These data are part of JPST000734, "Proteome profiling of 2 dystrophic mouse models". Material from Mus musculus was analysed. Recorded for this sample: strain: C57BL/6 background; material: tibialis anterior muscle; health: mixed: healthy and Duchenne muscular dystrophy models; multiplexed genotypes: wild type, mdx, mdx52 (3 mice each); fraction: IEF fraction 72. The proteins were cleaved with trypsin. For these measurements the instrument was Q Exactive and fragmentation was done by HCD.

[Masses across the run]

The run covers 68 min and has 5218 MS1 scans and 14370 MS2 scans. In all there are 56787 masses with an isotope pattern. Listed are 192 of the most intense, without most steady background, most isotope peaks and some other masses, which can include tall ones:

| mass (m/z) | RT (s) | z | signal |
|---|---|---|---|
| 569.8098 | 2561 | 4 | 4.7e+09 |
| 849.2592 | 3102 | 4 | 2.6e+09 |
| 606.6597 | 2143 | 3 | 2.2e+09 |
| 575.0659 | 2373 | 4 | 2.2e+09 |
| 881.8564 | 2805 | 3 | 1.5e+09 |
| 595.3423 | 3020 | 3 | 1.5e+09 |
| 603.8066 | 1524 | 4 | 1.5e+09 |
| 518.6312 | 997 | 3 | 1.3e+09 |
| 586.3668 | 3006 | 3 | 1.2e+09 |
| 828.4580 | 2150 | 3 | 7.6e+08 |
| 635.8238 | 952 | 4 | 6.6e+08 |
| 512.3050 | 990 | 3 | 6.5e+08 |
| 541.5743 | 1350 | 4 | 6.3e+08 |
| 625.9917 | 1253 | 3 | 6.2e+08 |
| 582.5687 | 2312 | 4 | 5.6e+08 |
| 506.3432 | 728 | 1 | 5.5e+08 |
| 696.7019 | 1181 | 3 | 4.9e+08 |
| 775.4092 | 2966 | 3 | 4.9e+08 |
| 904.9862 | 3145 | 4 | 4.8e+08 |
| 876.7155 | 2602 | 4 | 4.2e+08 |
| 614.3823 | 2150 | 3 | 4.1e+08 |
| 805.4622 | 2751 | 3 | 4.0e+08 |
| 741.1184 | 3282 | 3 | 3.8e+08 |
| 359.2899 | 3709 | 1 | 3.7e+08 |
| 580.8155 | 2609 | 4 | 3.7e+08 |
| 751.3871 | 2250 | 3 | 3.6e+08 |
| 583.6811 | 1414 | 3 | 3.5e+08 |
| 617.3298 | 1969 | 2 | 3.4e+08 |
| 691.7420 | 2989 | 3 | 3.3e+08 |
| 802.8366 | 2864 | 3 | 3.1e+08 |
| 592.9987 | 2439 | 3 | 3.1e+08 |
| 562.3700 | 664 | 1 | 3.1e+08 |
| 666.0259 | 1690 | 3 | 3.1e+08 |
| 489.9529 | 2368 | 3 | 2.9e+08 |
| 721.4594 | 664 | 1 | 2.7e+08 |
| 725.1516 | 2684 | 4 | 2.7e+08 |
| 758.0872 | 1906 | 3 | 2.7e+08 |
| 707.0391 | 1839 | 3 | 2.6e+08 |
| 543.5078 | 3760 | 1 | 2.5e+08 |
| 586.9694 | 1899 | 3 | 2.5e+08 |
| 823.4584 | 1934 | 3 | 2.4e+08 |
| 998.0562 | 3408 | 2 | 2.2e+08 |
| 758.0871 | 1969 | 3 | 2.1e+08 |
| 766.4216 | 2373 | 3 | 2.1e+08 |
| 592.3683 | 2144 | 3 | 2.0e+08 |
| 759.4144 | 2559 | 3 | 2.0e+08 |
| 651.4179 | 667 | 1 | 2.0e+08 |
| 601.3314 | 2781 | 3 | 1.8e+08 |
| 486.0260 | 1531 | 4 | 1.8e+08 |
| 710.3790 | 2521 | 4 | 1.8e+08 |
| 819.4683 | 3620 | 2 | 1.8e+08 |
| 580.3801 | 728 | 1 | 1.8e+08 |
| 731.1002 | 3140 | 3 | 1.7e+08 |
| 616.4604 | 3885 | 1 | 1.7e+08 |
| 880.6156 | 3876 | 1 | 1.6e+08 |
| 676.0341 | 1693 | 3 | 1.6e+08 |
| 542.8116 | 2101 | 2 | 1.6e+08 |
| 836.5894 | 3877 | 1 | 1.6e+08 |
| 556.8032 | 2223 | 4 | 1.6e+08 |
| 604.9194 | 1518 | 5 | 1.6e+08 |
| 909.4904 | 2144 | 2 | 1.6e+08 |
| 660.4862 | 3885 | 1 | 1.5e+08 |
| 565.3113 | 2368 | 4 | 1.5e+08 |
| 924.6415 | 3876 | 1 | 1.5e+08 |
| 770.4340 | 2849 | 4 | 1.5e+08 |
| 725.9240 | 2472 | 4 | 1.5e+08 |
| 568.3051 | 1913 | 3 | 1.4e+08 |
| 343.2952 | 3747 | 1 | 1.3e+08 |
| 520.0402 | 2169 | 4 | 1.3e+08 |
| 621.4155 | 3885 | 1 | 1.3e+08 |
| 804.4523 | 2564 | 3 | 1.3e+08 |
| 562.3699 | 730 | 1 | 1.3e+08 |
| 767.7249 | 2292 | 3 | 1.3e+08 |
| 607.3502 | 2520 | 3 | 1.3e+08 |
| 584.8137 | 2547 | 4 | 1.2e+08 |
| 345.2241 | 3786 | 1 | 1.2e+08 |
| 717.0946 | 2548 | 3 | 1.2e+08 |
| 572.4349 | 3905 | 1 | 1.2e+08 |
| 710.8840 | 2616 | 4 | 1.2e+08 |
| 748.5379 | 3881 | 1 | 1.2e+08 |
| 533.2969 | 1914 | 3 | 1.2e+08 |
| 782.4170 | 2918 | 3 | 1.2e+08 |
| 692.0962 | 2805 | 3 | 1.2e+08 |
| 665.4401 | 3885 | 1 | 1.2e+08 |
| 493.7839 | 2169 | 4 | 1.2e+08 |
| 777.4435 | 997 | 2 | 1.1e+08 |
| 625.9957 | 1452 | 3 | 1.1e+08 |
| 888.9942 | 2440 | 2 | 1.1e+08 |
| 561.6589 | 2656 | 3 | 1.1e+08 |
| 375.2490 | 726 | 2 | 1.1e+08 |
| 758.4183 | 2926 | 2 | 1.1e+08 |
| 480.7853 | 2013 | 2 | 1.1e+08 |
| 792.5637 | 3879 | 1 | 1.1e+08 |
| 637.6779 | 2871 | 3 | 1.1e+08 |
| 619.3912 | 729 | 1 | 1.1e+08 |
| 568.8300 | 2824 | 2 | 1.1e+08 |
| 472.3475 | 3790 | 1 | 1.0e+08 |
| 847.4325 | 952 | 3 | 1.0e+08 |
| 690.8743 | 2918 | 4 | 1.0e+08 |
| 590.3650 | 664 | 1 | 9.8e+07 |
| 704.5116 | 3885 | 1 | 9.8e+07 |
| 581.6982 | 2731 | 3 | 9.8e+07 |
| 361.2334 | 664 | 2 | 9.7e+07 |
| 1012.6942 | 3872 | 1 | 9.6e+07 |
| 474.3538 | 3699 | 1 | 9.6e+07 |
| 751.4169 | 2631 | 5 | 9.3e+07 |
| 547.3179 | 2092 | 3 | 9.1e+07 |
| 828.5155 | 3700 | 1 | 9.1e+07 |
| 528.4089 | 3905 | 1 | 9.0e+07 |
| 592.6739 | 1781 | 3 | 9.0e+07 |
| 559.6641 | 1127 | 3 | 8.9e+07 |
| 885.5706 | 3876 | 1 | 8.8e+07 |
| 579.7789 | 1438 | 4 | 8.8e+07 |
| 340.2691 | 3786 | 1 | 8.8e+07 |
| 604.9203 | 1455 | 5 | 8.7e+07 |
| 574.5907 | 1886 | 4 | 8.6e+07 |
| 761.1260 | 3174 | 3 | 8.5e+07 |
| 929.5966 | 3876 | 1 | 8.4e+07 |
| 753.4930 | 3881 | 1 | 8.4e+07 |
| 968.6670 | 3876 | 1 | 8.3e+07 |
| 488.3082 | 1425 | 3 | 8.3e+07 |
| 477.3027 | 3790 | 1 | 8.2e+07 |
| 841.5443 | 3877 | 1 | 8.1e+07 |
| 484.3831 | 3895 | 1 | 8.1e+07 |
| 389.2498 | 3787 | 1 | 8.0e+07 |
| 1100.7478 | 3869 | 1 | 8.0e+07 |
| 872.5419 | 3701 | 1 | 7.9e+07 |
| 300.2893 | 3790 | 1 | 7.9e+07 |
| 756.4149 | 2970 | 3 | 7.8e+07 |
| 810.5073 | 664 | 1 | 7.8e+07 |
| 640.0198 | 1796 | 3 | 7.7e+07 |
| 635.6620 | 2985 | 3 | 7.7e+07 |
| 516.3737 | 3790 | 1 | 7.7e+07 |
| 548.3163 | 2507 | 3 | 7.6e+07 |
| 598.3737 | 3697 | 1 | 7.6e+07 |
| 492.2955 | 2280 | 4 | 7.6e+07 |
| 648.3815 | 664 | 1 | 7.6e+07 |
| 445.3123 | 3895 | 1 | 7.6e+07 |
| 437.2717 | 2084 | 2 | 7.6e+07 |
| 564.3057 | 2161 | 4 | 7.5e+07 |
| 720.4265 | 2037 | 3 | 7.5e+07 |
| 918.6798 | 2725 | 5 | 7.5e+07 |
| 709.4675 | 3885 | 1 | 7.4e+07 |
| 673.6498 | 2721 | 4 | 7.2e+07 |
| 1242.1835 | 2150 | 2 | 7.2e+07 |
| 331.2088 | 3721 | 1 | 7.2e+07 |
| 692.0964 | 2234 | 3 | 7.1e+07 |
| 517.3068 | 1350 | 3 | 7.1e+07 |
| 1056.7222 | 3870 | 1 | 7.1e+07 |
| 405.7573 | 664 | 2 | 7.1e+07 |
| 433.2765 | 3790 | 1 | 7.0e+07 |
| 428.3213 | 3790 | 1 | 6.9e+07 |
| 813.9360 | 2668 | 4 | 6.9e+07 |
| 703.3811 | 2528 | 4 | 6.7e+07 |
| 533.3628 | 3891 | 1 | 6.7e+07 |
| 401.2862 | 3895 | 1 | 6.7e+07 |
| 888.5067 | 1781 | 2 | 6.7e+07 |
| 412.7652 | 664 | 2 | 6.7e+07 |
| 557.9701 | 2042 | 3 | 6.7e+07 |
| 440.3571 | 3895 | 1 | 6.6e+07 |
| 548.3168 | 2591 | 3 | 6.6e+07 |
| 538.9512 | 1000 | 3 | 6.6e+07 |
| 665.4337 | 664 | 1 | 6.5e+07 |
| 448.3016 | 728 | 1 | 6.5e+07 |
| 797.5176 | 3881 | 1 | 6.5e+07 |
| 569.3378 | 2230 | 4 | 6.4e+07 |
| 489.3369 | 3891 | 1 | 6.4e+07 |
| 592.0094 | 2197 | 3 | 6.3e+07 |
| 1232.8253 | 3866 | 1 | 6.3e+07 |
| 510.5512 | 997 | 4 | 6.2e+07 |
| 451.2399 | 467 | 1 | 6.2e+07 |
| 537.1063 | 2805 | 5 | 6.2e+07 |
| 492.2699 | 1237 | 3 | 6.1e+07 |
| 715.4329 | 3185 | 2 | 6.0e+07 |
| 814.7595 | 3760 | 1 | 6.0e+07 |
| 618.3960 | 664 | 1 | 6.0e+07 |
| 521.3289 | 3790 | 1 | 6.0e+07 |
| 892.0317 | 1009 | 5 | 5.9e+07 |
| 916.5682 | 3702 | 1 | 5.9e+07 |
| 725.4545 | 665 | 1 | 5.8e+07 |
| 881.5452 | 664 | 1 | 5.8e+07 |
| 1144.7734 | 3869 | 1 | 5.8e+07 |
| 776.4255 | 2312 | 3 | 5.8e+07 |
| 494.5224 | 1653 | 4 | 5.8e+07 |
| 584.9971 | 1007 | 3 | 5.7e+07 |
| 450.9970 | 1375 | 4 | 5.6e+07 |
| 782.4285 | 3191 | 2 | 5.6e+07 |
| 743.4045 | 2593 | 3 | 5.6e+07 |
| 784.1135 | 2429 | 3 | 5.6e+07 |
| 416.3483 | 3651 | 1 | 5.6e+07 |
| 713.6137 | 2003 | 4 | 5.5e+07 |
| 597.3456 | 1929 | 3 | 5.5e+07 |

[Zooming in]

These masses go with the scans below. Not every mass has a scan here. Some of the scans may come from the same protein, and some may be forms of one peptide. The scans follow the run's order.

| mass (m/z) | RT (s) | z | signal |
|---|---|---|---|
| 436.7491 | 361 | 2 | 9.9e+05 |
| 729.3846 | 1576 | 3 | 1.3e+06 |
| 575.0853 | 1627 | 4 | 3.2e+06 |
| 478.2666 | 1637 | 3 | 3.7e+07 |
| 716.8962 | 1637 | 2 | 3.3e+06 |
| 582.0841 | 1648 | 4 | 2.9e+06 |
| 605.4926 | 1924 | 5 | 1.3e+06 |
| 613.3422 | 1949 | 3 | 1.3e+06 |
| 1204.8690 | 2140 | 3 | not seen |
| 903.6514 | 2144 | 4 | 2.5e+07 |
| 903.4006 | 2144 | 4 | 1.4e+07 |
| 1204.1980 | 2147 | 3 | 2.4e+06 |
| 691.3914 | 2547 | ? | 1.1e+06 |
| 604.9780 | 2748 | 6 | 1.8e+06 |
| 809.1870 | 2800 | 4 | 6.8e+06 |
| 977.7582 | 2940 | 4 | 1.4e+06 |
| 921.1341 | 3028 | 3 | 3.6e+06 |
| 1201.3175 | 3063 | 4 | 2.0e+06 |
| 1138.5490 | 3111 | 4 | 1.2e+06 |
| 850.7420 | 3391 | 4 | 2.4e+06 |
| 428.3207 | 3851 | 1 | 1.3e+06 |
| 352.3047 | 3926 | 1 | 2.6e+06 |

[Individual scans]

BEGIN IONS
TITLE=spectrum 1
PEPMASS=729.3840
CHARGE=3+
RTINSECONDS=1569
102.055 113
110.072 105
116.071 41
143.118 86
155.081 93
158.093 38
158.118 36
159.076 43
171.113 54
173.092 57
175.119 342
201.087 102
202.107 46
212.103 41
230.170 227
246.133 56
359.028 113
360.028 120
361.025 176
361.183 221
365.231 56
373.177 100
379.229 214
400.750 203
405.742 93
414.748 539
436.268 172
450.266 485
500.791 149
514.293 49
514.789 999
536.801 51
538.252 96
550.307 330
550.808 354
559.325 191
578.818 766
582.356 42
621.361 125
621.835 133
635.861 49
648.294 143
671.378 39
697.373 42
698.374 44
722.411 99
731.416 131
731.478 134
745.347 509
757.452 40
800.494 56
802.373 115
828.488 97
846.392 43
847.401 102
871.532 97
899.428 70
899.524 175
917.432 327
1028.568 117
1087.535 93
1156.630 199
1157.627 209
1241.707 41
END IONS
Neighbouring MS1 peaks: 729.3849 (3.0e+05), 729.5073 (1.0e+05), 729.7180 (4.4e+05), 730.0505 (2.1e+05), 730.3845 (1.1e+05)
Best match: (tmt)-RAAAASAAEAGIATPGTEGER - almost certain
Source protein: Isoform Rpn10B of 26S proteasome non-ATPase regulatory subunit 4 (Psmd4, O35226-2) (or a close relative)
Ion assignments: 102.055 -> E immonium, 143.118 -> internal-GI-28, 155.081 -> internal-PG, 158.093 -> y1-17, 159.076 -> internal-AS, 171.113 -> internal-GI, 173.092 -> internal-AT, 175.119 -> y1, 201.087 -> internal-AE, 230.170 -> intact tag, 361.183 -> y3, 373.177 -> y7^2+, 379.229 -> b6^2+, 405.742 -> b7-18^2+, 414.748 -> b7^2+, 450.266 -> b8^2+, 514.789 -> b9^2+, 550.307 -> b10^2+, 550.808 -> b10^2+ iso1, 578.818 -> b11^2+, 582.356 -> b4-17, 648.294 -> y6, 745.347 -> y7, 757.452 -> b6, 800.494 -> a7, 828.488 -> b7, 846.392 -> y8, 871.532 -> a8, 899.428 -> y9-18, 899.524 -> b8, 917.432 -> y9, 1028.568 -> b9, 1087.535 -> y11, 1156.630 -> b11, 1157.627 -> b11 iso1

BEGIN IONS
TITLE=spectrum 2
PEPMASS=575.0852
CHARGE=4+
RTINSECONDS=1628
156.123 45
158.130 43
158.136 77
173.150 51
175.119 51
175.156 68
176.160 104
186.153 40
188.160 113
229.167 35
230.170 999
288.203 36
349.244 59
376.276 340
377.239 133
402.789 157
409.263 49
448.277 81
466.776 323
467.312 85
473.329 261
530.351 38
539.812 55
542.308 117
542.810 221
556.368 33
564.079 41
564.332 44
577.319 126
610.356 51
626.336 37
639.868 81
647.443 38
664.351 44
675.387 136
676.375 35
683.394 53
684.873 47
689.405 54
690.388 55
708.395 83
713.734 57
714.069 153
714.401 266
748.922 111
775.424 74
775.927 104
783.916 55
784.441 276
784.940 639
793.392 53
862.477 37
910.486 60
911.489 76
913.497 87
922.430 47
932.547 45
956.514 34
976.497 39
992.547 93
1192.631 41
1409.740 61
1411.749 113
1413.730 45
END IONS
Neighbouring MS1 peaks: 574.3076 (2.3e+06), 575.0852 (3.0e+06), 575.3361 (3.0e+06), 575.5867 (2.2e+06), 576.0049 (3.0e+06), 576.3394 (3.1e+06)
Best match: (tmt)-TK(tmt)EDEW(kyn)K(tmt)DTPK(tmt) - highly likely
Source protein: Intermembrane lipid transfer protein VPS13C (Vps13c, Q8BX70)
Ion assignments: 230.170 -> intact tag, 376.276 -> y1, 409.263 -> b3^2+, 466.776 -> b4^2+, 473.329 -> y2, 556.368 -> y3-18, 610.356 -> y6-17^2+, 626.336 -> b6^2+, 683.394 -> y7^2+, 689.405 -> y4, 862.477 -> b8^2+, 932.547 -> b4

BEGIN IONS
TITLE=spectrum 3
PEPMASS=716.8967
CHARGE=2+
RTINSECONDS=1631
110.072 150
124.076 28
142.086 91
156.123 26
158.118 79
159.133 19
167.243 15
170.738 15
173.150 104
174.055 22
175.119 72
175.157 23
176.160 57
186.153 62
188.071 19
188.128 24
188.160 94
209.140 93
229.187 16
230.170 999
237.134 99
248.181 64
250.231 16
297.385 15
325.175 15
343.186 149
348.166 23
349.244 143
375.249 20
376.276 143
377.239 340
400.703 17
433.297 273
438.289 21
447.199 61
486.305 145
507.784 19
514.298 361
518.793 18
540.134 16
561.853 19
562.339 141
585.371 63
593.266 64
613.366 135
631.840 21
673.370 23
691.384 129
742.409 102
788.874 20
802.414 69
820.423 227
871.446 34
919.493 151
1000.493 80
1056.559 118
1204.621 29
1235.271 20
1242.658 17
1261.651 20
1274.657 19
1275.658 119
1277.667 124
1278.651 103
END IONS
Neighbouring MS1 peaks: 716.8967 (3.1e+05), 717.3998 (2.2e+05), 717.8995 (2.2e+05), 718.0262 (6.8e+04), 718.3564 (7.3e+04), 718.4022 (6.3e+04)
Best match: (tmt)-FHVEEEGK(tmt) - almost certain
Source protein: Phosphoglycerate kinase 1 (Pgk1, P09411) (or a close relative)
Ion assignments: 110.072 -> H immonium, 209.140 -> internal-HV-28, 230.170 -> intact tag, 237.134 -> internal-HV, 349.244 -> a1, 376.276 -> y1, 377.239 -> b1, 433.297 -> y2, 486.305 -> a2, 514.298 -> b2, 562.339 -> y3, 585.371 -> a3, 613.366 -> b3, 673.370 -> y4-18, 691.384 -> y4, 742.409 -> b4, 802.414 -> y5-18, 820.423 -> y5, 871.446 -> b5, 919.493 -> y6, 1000.493 -> b6, 1056.559 -> y7

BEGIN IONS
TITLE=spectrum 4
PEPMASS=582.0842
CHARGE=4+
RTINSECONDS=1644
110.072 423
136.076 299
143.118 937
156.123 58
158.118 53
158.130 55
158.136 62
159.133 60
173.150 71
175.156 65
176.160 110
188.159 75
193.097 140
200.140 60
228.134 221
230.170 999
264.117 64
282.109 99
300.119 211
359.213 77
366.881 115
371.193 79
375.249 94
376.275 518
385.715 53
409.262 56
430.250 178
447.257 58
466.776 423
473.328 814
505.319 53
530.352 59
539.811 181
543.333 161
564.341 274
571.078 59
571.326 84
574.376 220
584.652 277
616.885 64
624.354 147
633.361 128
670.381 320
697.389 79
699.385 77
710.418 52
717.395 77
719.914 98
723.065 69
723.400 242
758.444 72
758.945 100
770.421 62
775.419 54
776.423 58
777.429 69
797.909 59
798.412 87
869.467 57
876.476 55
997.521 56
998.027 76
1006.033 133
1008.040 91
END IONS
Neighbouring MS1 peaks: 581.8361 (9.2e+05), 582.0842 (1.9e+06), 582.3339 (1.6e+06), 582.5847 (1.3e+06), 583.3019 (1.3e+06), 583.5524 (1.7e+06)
Relative to scan 2, this peptide measures about 28.00 Da heavier. Recurring here: scan 2's b3^2+, b4^2+, y1 and y2. Moved by the same mass, divided by the ion's charge: that scan's b8^2+ to 876.476, y7^2+ to 697.389.
Best match: (tmt)-TK(tmt)EDEW(diox)K(tmt)DTPK(tmt) - highly likely
Source protein: Intermembrane lipid transfer protein VPS13C (Vps13c, Q8BX70)
Ion assignments: 230.170 -> intact tag, 376.275 -> y1, 409.262 -> b3^2+, 466.776 -> b4^2+, 473.328 -> y2, 574.376 -> y3, 584.652 -> b8^3+, 624.354 -> y6-17^2+, 697.389 -> y7^2+, 876.476 -> b8^2+

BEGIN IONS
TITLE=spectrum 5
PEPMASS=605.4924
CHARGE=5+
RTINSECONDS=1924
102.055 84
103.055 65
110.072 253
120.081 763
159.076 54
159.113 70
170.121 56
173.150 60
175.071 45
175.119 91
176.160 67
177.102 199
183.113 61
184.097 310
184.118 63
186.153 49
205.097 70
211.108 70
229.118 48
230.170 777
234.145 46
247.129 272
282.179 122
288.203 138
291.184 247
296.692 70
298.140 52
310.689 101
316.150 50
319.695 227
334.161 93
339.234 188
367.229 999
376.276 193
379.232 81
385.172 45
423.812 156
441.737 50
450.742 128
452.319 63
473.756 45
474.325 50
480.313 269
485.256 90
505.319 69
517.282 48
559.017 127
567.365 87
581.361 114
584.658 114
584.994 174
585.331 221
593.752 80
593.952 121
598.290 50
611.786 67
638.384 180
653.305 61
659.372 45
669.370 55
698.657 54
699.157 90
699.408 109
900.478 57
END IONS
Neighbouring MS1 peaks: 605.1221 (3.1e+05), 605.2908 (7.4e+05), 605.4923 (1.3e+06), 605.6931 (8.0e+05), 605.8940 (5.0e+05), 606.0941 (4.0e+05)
Best match: unidentified

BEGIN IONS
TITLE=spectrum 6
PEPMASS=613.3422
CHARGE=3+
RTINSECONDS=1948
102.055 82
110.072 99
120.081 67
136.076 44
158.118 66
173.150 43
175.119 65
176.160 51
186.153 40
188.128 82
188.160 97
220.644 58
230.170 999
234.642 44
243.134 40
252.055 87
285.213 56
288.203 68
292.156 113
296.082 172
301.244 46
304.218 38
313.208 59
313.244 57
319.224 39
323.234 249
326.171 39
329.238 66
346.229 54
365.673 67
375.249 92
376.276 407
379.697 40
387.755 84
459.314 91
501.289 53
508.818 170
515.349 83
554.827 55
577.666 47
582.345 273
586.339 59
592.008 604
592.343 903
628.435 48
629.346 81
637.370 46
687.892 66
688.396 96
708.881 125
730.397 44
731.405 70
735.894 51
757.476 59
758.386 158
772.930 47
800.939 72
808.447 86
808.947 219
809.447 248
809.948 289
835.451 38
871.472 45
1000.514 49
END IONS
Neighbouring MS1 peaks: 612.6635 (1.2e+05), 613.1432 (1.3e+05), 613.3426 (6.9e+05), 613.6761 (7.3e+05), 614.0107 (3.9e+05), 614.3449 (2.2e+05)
Best match: (tmt)-M(ox)STQELEELRK(tmt) - almost certain
Source protein: Gamma-tubulin complex component 2 (Tubgcp2, Q921G8)
Ion assignments: 102.055 -> E immonium, 230.170 -> intact tag, 323.234 -> y3^2+, 376.276 -> y1, 387.755 -> y4^2+, 501.289 -> b3-64, 508.818 -> y6^2+, 515.349 -> y2-17, 592.008 -> precursor-64^3+, 592.343 -> precursor-64^3+ iso1, 628.435 -> y3-17, 629.346 -> b4-64, 637.370 -> y8^2+, 687.892 -> y9^2+, 688.396 -> y9^2+ iso1, 731.405 -> y10^2+, 757.476 -> y4-17, 758.386 -> b5-64, 871.472 -> b6-64, 1000.514 -> b7-64

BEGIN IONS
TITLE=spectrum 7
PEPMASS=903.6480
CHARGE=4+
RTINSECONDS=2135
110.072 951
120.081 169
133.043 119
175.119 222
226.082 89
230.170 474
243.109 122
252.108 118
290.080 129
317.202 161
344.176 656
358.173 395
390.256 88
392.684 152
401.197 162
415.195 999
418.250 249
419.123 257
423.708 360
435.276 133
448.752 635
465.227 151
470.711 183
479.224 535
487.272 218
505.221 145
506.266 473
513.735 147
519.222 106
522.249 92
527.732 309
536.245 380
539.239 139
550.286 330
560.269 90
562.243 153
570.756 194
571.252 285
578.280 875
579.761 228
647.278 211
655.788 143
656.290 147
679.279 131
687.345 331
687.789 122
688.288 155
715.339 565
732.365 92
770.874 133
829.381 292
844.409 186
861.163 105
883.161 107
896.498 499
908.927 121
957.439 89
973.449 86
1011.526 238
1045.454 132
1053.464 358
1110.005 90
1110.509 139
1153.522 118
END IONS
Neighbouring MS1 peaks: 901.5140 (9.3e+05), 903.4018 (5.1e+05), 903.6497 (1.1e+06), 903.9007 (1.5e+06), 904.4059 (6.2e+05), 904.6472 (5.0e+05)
Best match: (tmt)-STC(cam)HNQNSM(ox)SIC(cam)EEFSQQADDK(tmt)GC(cam)FR with an M+1 precursor - highly likely
Source protein: Pregnancy zone protein (Pzp, Q61838)
Ion assignments: 110.072 -> H immonium, 120.081 -> F immonium, 133.043 -> C(cam) immonium, 175.119 -> y1, 230.170 -> intact tag, 243.109 -> internal-NQ, 252.108 -> internal-HN, 290.080 -> internal-C(cam)E, 317.202 -> b1, 358.173 -> b4^2+, 390.256 -> a2, 415.195 -> b5^2+, 418.250 -> b2, 419.123 -> internal-C(cam)EE, 448.752 -> y5^2+, 470.711 -> b6-17^2+, 479.224 -> b6^2+, 506.266 -> y6^2+, 527.732 -> b7-17^2+, 536.245 -> b7^2+, 539.239 -> y4, 550.286 -> a3, 560.269 -> b3-18, 570.756 -> b8-18^2+, 571.252 -> b8-17^2+, 578.280 -> b3, 579.761 -> b8^2+, 687.345 -> a4, 687.789 -> b10-18^2+, 688.288 -> b10-17^2+, 715.339 -> b4, 770.874 -> y11^2+, 829.381 -> b5, 844.409 -> y12^2+, 896.498 -> y5, 908.927 -> y13^2+, 957.439 -> b6, 973.449 -> y14^2+, 1011.526 -> y6, 1053.464 -> y15^2+, 1110.005 -> y16^2+, 1110.509 -> y16^2+ iso1, 1153.522 -> y17^2+

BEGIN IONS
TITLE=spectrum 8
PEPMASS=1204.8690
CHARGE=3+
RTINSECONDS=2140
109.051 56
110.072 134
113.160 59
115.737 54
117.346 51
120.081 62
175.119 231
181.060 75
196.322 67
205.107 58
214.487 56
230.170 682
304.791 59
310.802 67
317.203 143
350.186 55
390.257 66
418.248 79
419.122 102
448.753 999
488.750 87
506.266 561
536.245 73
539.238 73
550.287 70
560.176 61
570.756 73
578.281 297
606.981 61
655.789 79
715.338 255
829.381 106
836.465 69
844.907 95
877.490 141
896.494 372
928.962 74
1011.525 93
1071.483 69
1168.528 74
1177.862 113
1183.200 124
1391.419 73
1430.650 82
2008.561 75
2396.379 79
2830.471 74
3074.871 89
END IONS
Best match: (tmt)-STC(cam)HNQNSM(ox)SIC(cam)EEFSQQADDK(tmt)GC(cam)FR with an M+2 precursor - highly likely
Source protein: Pregnancy zone protein (Pzp, Q61838)
Ion assignments: 110.072 -> H immonium, 120.081 -> F immonium, 175.119 -> y1, 230.170 -> intact tag, 317.203 -> b1, 390.257 -> a2, 418.248 -> b2, 419.122 -> internal-C(cam)EE, 448.753 -> y5^2+, 506.266 -> y6^2+, 536.245 -> b7^2+, 539.238 -> y4, 550.287 -> a3, 570.756 -> b8-18^2+, 578.281 -> b3, 715.338 -> b4, 829.381 -> b5, 896.494 -> y5, 1011.525 -> y6, 1071.483 -> b7

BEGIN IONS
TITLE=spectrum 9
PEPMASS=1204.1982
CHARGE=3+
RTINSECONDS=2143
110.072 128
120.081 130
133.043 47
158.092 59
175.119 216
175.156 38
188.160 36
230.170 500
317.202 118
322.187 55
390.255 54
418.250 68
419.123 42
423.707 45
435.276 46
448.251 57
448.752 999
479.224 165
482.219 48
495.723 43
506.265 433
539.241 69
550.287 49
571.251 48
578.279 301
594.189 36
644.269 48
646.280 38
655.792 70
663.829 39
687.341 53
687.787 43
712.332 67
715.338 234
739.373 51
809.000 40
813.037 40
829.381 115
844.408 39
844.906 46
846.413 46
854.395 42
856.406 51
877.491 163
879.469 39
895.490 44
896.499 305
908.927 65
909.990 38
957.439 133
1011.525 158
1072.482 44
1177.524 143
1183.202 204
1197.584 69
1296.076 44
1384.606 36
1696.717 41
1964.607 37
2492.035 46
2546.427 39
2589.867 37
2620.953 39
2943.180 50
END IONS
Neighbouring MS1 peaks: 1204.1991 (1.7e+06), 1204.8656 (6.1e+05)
Best match: (tmt)-STC(cam)HNQNSM(ox)SIC(cam)EEFSQQADDK(tmt)GC(cam)FR - almost certain
Source protein: Pregnancy zone protein (Pzp, Q61838)
Ion assignments: 110.072 -> H immonium, 120.081 -> F immonium, 133.043 -> C(cam) immonium, 158.092 -> y1-17, 175.119 -> y1, 230.170 -> intact tag, 317.202 -> b1, 322.187 -> y2, 390.255 -> a2, 418.250 -> b2, 419.123 -> internal-C(cam)EE, 448.752 -> y5^2+, 479.224 -> b6^2+, 482.219 -> y3, 506.265 -> y6^2+, 539.241 -> y4, 550.287 -> a3, 571.251 -> b8-17^2+, 578.279 -> b3, 644.269 -> b9-18^2+, 687.341 -> a4, 687.787 -> b10-18^2+, 715.338 -> b4, 829.381 -> b5, 844.408 -> y12^2+, 844.906 -> y12^2+ iso1, 879.469 -> y5-17, 896.499 -> y5, 908.927 -> y13^2+, 957.439 -> b6, 1011.525 -> y6, 1197.584 -> y8

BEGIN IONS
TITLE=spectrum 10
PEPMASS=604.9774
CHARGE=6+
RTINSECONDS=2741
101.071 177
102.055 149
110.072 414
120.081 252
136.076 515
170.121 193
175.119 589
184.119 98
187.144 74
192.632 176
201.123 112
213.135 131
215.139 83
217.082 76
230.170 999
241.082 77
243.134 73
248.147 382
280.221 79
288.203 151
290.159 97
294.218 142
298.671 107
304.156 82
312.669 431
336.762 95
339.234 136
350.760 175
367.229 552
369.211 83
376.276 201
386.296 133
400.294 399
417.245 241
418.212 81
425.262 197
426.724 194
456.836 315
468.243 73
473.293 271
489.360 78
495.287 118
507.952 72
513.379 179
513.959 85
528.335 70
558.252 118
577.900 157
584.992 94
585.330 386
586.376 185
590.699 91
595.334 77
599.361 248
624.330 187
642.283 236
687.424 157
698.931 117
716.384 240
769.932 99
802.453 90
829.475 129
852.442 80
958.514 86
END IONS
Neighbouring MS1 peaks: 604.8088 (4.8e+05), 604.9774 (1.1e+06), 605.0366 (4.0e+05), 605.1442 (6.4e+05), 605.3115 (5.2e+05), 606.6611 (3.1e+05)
Best match: (tmt)-HQELDTLK(tmt)DLYNQDDNHQELGSFHIR with an M+1 precursor - highly likely
Source protein: Vacuolar protein sorting-associated protein 16 homolog (Vps16, G3X8X7)
Ion assignments: 101.071 -> Q immonium, 102.055 -> E immonium, 110.072 -> H immonium, 120.081 -> F immonium, 136.076 -> Y immonium, 175.119 -> y1, 184.119 -> b1^2+, 187.144 -> internal-TL-28, 213.135 -> y3^2+, 215.139 -> internal-TL, 217.082 -> internal-DT, 230.170 -> intact tag, 243.134 -> internal-EL, 248.147 -> b2^2+, 288.203 -> y2, 304.156 -> b3-17^2+, 312.669 -> b3^2+, 339.234 -> a1, 367.229 -> b1, 369.211 -> b4^2+, 418.212 -> b5-17^2+, 425.262 -> y3, 426.724 -> b5^2+, 468.243 -> b6-18^2+, 473.293 -> internal-K(tmt)D, 495.287 -> b2, 586.376 -> internal-LK(tmt)D, 624.330 -> b3, 687.424 -> internal-DTLK(tmt), 716.384 -> y6, 769.932 -> b9^2+, 829.475 -> y7, 852.442 -> b5, 958.514 -> y8

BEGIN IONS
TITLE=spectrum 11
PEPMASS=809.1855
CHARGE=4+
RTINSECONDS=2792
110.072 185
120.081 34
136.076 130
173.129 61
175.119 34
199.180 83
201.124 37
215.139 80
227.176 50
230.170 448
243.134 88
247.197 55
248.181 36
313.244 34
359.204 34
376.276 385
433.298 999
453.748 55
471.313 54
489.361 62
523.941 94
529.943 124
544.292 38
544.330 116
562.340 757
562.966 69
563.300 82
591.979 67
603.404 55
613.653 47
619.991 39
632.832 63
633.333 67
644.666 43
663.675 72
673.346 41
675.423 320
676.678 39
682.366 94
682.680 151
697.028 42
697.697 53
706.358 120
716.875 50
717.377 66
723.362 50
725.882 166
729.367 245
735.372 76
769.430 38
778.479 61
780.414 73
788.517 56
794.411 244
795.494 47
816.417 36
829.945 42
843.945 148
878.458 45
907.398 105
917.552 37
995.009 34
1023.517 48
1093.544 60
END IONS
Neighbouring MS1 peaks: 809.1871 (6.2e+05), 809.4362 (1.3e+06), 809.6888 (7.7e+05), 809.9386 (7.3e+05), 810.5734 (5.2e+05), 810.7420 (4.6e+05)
Best match: (tmt)-W(diox)NTEDK(tmt)VSHVSTGGGASLELLEGK(tmt) - highly likely
Source protein: Phosphoglycerate kinase 1 (Pgk1, P09411)
Ion assignments: 110.072 -> H immonium, 173.129 -> internal-SL-28, 199.180 -> internal-LL-28, 201.124 -> internal-SL, 215.139 -> internal-LE-28, 227.176 -> internal-LL, 230.170 -> intact tag, 243.134 -> internal-LE, 376.276 -> y1, 433.298 -> y2, 529.943 -> b9^3+, 544.330 -> y3-18, 562.340 -> y3, 562.966 -> b10^3+, 563.300 -> b10^3+ iso1, 591.979 -> b11^3+, 632.832 -> b6^2+, 633.333 -> b6^2+ iso1, 644.666 -> b13^3+, 663.675 -> b14^3+, 675.423 -> y4, 682.366 -> b7^2+, 682.680 -> b15^3+, 706.358 -> b16^3+, 716.875 -> b8-18^2+, 717.377 -> b8-18^2+ iso1, 725.882 -> b8^2+, 735.372 -> b17^3+, 794.411 -> b9^2+, 843.945 -> b10^2+, 878.458 -> b11-18^2+, 907.398 -> b5, 917.552 -> y6, 995.009 -> b14^2+, 1023.517 -> b15^2+, 1093.544 -> b17-18^2+

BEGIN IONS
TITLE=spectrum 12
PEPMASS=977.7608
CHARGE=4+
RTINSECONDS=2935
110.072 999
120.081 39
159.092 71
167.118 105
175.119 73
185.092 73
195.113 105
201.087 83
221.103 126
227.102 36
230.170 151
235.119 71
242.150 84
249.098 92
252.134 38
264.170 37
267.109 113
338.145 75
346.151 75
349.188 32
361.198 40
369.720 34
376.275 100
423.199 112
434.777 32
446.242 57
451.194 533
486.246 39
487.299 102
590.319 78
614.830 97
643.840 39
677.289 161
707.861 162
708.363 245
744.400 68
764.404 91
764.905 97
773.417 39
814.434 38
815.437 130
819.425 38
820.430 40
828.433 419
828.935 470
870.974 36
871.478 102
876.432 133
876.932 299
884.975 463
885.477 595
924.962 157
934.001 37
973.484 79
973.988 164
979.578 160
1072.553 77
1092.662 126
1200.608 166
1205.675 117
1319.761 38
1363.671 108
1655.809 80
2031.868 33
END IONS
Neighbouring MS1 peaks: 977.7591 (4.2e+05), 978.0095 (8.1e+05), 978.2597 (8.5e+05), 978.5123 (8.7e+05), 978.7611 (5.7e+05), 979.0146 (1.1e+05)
Best match: (ac)-AAEHPEPPK(tmt)GELQLPPPPPPGHYGAWAAQELQAR - almost certain
Source protein: Splicing factor 3B subunit 2 (Sf3b2, Q3UJB0)
Ion assignments: 110.072 -> H immonium, 159.092 -> W immonium, 167.118 -> internal-PP-28, 175.119 -> y1, 185.092 -> b2, 195.113 -> internal-PP, 201.087 -> internal-AE, 227.102 -> internal-PE, 230.170 -> intact tag, 235.119 -> internal-HP, 242.150 -> internal-LQ, 249.098 -> internal-EH-18, 252.134 -> internal-PPG, 267.109 -> internal-EH, 338.145 -> internal-AEH, 349.188 -> internal-PPPG, 423.199 -> a4, 446.242 -> internal-PPPPG, 451.194 -> b4, 486.246 -> internal-PPPGH, 487.299 -> y4, 590.319 -> b14^3+, 614.830 -> b9^2+, 677.289 -> b6, 707.861 -> b11^2+, 708.363 -> b11^2+ iso1, 744.400 -> y6, 764.404 -> b12^2+, 764.905 -> b12^2+ iso1, 815.437 -> y7, 819.425 -> b13-18^2+, 828.433 -> b13^2+, 828.935 -> b13^2+ iso1, 876.432 -> y16^2+, 884.975 -> b14^2+, 885.477 -> b14^2+ iso1, 924.962 -> y17^2+, 973.484 -> y18^2+, 973.988 -> y18^2+ iso1, 1072.553 -> y9, 1200.608 -> y11, 1363.671 -> y12

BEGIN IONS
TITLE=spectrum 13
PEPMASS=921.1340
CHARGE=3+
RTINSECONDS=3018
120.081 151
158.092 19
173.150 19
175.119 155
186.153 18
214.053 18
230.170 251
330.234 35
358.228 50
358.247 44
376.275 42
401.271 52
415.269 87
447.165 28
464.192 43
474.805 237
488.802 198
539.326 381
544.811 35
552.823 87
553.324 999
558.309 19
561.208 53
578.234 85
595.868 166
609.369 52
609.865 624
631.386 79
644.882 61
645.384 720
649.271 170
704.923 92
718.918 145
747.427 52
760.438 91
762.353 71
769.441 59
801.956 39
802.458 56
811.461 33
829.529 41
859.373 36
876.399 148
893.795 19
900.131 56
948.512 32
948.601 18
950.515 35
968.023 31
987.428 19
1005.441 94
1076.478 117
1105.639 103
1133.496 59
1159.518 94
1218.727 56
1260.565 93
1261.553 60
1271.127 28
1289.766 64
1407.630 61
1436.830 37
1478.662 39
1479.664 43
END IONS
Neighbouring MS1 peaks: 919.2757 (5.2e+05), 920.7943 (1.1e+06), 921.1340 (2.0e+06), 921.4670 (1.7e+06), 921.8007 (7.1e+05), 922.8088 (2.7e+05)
Best match: (tmt)-QK(tmt)NFELAFTM(ox)AENLANC(cam)ER with an M+1 precursor - almost certain
Source protein: Smoothelin-like protein 2 (Smtnl2, Q8CI12)
Ion assignments: 120.081 -> F immonium, 158.092 -> y1-17, 175.119 -> y1, 230.170 -> intact tag, 330.234 -> a1, 358.228 -> b1, 358.247 -> b2^2+, 415.269 -> b3^2+, 447.165 -> y3-17, 464.192 -> y3, 488.802 -> b4^2+, 544.811 -> b5-17^2+, 553.324 -> b5^2+, 561.208 -> y4-17, 578.234 -> y4, 609.865 -> b6^2+, 645.384 -> b7^2+, 649.271 -> y5, 718.918 -> b8^2+, 760.438 -> b9-18^2+, 762.353 -> y6, 769.441 -> b9^2+, 829.529 -> b3, 859.373 -> y7-17, 876.399 -> y7, 987.428 -> y8-18, 1005.441 -> y8, 1076.478 -> y9, 1105.639 -> b5, 1159.518 -> y10-64, 1218.727 -> b6, 1260.565 -> y11-64, 1289.766 -> b7, 1407.630 -> y12-64, 1436.830 -> b8, 1478.662 -> y13-64, 1479.664 -> y13-64 iso1

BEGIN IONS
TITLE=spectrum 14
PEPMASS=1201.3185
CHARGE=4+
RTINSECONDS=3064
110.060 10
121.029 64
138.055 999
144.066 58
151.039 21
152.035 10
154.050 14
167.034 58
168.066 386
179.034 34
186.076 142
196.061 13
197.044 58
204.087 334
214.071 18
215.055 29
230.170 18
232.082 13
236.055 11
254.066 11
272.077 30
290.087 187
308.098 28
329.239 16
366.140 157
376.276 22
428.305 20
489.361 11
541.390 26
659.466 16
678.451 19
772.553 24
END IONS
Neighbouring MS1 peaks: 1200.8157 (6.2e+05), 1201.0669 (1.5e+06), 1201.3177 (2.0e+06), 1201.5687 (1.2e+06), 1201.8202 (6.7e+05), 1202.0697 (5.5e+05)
Best match: unassigned

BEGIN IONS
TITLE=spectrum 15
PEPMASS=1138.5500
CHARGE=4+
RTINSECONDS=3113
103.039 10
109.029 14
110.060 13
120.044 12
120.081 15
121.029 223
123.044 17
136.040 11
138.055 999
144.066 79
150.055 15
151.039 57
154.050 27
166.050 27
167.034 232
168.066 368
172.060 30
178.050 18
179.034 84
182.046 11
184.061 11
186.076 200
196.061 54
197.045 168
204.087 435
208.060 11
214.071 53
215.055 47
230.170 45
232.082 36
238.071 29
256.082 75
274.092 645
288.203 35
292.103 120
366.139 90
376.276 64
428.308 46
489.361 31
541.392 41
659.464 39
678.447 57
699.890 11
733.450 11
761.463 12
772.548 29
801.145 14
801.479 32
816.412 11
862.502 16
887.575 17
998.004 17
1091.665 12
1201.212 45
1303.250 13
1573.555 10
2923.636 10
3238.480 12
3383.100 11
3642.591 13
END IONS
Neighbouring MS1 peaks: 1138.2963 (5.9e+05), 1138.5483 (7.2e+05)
Best match: (tmt)-VVLHPNHSVVDIGLIK(tmt) carrying about 2353 Da of N-glycan of unsettled composition - highly likely
Source protein: Haptoglobin (Hp, Q61646)
Ion assignments: 138.055 -> oxonium HexNAc fragment, 144.066 -> oxonium HexNAc fragment, 168.066 -> oxonium HexNAc-2H2O, 186.076 -> oxonium HexNAc-H2O, 204.087 -> oxonium HexNAc, 230.170 -> intact tag, 366.139 -> oxonium HexHexNAc, 376.276 -> y1, 428.308 -> b2, 489.361 -> y2, 541.392 -> b3, 659.464 -> y4, 678.447 -> b4, 733.450 -> Y0^3+, 772.548 -> y5, 801.145 -> Y1^3+, 801.479 -> Y1^3+ iso1, 887.575 -> y6, 1201.212 -> Y1^2+

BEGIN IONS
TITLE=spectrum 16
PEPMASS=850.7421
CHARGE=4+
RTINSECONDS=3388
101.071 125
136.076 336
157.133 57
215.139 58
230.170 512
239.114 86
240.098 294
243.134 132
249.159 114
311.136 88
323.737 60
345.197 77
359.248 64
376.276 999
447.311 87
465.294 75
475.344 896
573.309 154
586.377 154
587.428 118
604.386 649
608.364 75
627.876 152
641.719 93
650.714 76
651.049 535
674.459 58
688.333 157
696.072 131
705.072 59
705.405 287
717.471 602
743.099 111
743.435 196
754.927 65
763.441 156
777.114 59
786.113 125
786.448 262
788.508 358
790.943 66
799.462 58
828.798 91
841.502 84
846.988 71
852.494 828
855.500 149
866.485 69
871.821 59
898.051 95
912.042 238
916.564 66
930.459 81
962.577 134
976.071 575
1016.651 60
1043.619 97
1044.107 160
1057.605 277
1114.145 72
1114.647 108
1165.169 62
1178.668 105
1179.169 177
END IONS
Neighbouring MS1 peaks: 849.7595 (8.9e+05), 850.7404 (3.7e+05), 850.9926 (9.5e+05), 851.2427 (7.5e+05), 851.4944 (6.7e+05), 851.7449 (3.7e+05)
Best match: (tmt)-K(tmt)SPTGPLDRDALLQYLEQQALEVK(tmt) - almost certain
Source protein: Tropomodulin-4 (Tmod4, Q9JLH8)
Ion assignments: 101.071 -> Q immonium, 136.076 -> Y immonium, 215.139 -> internal-LE-28, 230.170 -> intact tag, 243.134 -> internal-LE, 359.248 -> y1-17, 376.276 -> y1, 465.294 -> b5^2+, 475.344 -> y2, 586.377 -> y3-18, 587.428 -> b1, 604.386 -> y3, 608.364 -> b13^3+, 627.876 -> b8^2+, 651.049 -> b14^3+, 674.459 -> b2, 705.405 -> b15^3+, 717.471 -> y4, 743.099 -> b16^3+, 743.435 -> b16^3+ iso1, 754.927 -> b10-17^2+, 763.441 -> b10^2+, 786.113 -> b17^3+, 786.448 -> b17^3+ iso1, 788.508 -> y5, 828.798 -> b18^3+, 846.988 -> b12-17^2+, 855.500 -> b12^2+, 912.042 -> b13^2+, 916.564 -> y6, 976.071 -> b14^2+, 1057.605 -> b15^2+, 1114.145 -> b16^2+, 1114.647 -> b16^2+ iso1, 1178.668 -> b17^2+, 1179.169 -> b17^2+ iso1

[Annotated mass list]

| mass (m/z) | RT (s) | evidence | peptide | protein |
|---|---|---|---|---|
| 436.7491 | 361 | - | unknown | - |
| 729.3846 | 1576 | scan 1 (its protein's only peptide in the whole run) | (tmt)-RAAAASAAEAGIATPGTEGER | Psmd4 (or a close relative) (rests on one peptide) |
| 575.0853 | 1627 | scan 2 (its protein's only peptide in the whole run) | (tmt)-TK(tmt)EDEW(kyn)K(tmt)DTPK(tmt) | Vps13c (rests on one peptide) |
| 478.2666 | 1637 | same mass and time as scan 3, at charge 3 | (tmt)-FHVEEEGK(tmt) | Pgk1 (or a close relative) |
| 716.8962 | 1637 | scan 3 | (tmt)-FHVEEEGK(tmt) | Pgk1 (or a close relative) |
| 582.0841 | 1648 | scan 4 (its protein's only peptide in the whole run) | (tmt)-TK(tmt)EDEW(diox)K(tmt)DTPK(tmt) | Vps13c (rests on one peptide) |
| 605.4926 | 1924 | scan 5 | unknown | - |
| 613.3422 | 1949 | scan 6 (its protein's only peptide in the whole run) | (tmt)-M(ox)STQELEELRK(tmt) | Tubgcp2 (rests on one peptide) |
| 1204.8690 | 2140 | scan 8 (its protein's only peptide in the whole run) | (tmt)-STC(cam)HNQNSM(ox)SIC(cam)EEFSQQADDK(tmt)GC(cam)FR with an M+2 precursor | Pzp (rests on one peptide) |
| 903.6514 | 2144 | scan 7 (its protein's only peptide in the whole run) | (tmt)-STC(cam)HNQNSM(ox)SIC(cam)EEFSQQADDK(tmt)GC(cam)FR with an M+1 precursor | Pzp (rests on one peptide) |
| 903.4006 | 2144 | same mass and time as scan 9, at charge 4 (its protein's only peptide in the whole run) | (tmt)-STC(cam)HNQNSM(ox)SIC(cam)EEFSQQADDK(tmt)GC(cam)FR | Pzp (rests on one peptide) |
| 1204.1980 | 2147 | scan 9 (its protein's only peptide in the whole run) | (tmt)-STC(cam)HNQNSM(ox)SIC(cam)EEFSQQADDK(tmt)GC(cam)FR | Pzp (rests on one peptide) |
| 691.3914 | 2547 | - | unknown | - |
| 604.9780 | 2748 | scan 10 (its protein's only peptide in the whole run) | (tmt)-HQELDTLK(tmt)DLYNQDDNHQELGSFHIR with an M+1 precursor | Vps16 (rests on one peptide) |
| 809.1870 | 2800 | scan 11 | (tmt)-W(diox)NTEDK(tmt)VSHVSTGGGASLELLEGK(tmt) | Pgk1 |
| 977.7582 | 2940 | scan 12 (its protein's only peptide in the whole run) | (ac)-AAEHPEPPK(tmt)GELQLPPPPPPGHYGAWAAQELQAR | Sf3b2 (rests on one peptide) |
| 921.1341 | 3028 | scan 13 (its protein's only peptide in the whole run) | (tmt)-QK(tmt)NFELAFTM(ox)AENLANC(cam)ER with an M+1 precursor | Smtnl2 (rests on one peptide) |
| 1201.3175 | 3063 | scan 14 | unknown | - |
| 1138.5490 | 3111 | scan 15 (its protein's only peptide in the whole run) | (tmt)-VVLHPNHSVVDIGLIK(tmt) plus an N-glycan near 2353 Da; its composition is open | Hp (rests on one peptide) |
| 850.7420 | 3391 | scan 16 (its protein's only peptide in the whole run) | (tmt)-K(tmt)SPTGPLDRDALLQYLEQQALEVK(tmt) | Tmod4 (rests on one peptide) |
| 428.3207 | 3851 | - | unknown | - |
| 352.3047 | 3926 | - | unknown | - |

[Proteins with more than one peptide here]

- Scans 3 and 11: 2 peptides of Phosphoglycerate kinase 1 (Pgk1, P09411). These scans cover residues 124-131 and 383-406 of its 417 residues. 1 of the peptides could also come from a close relative.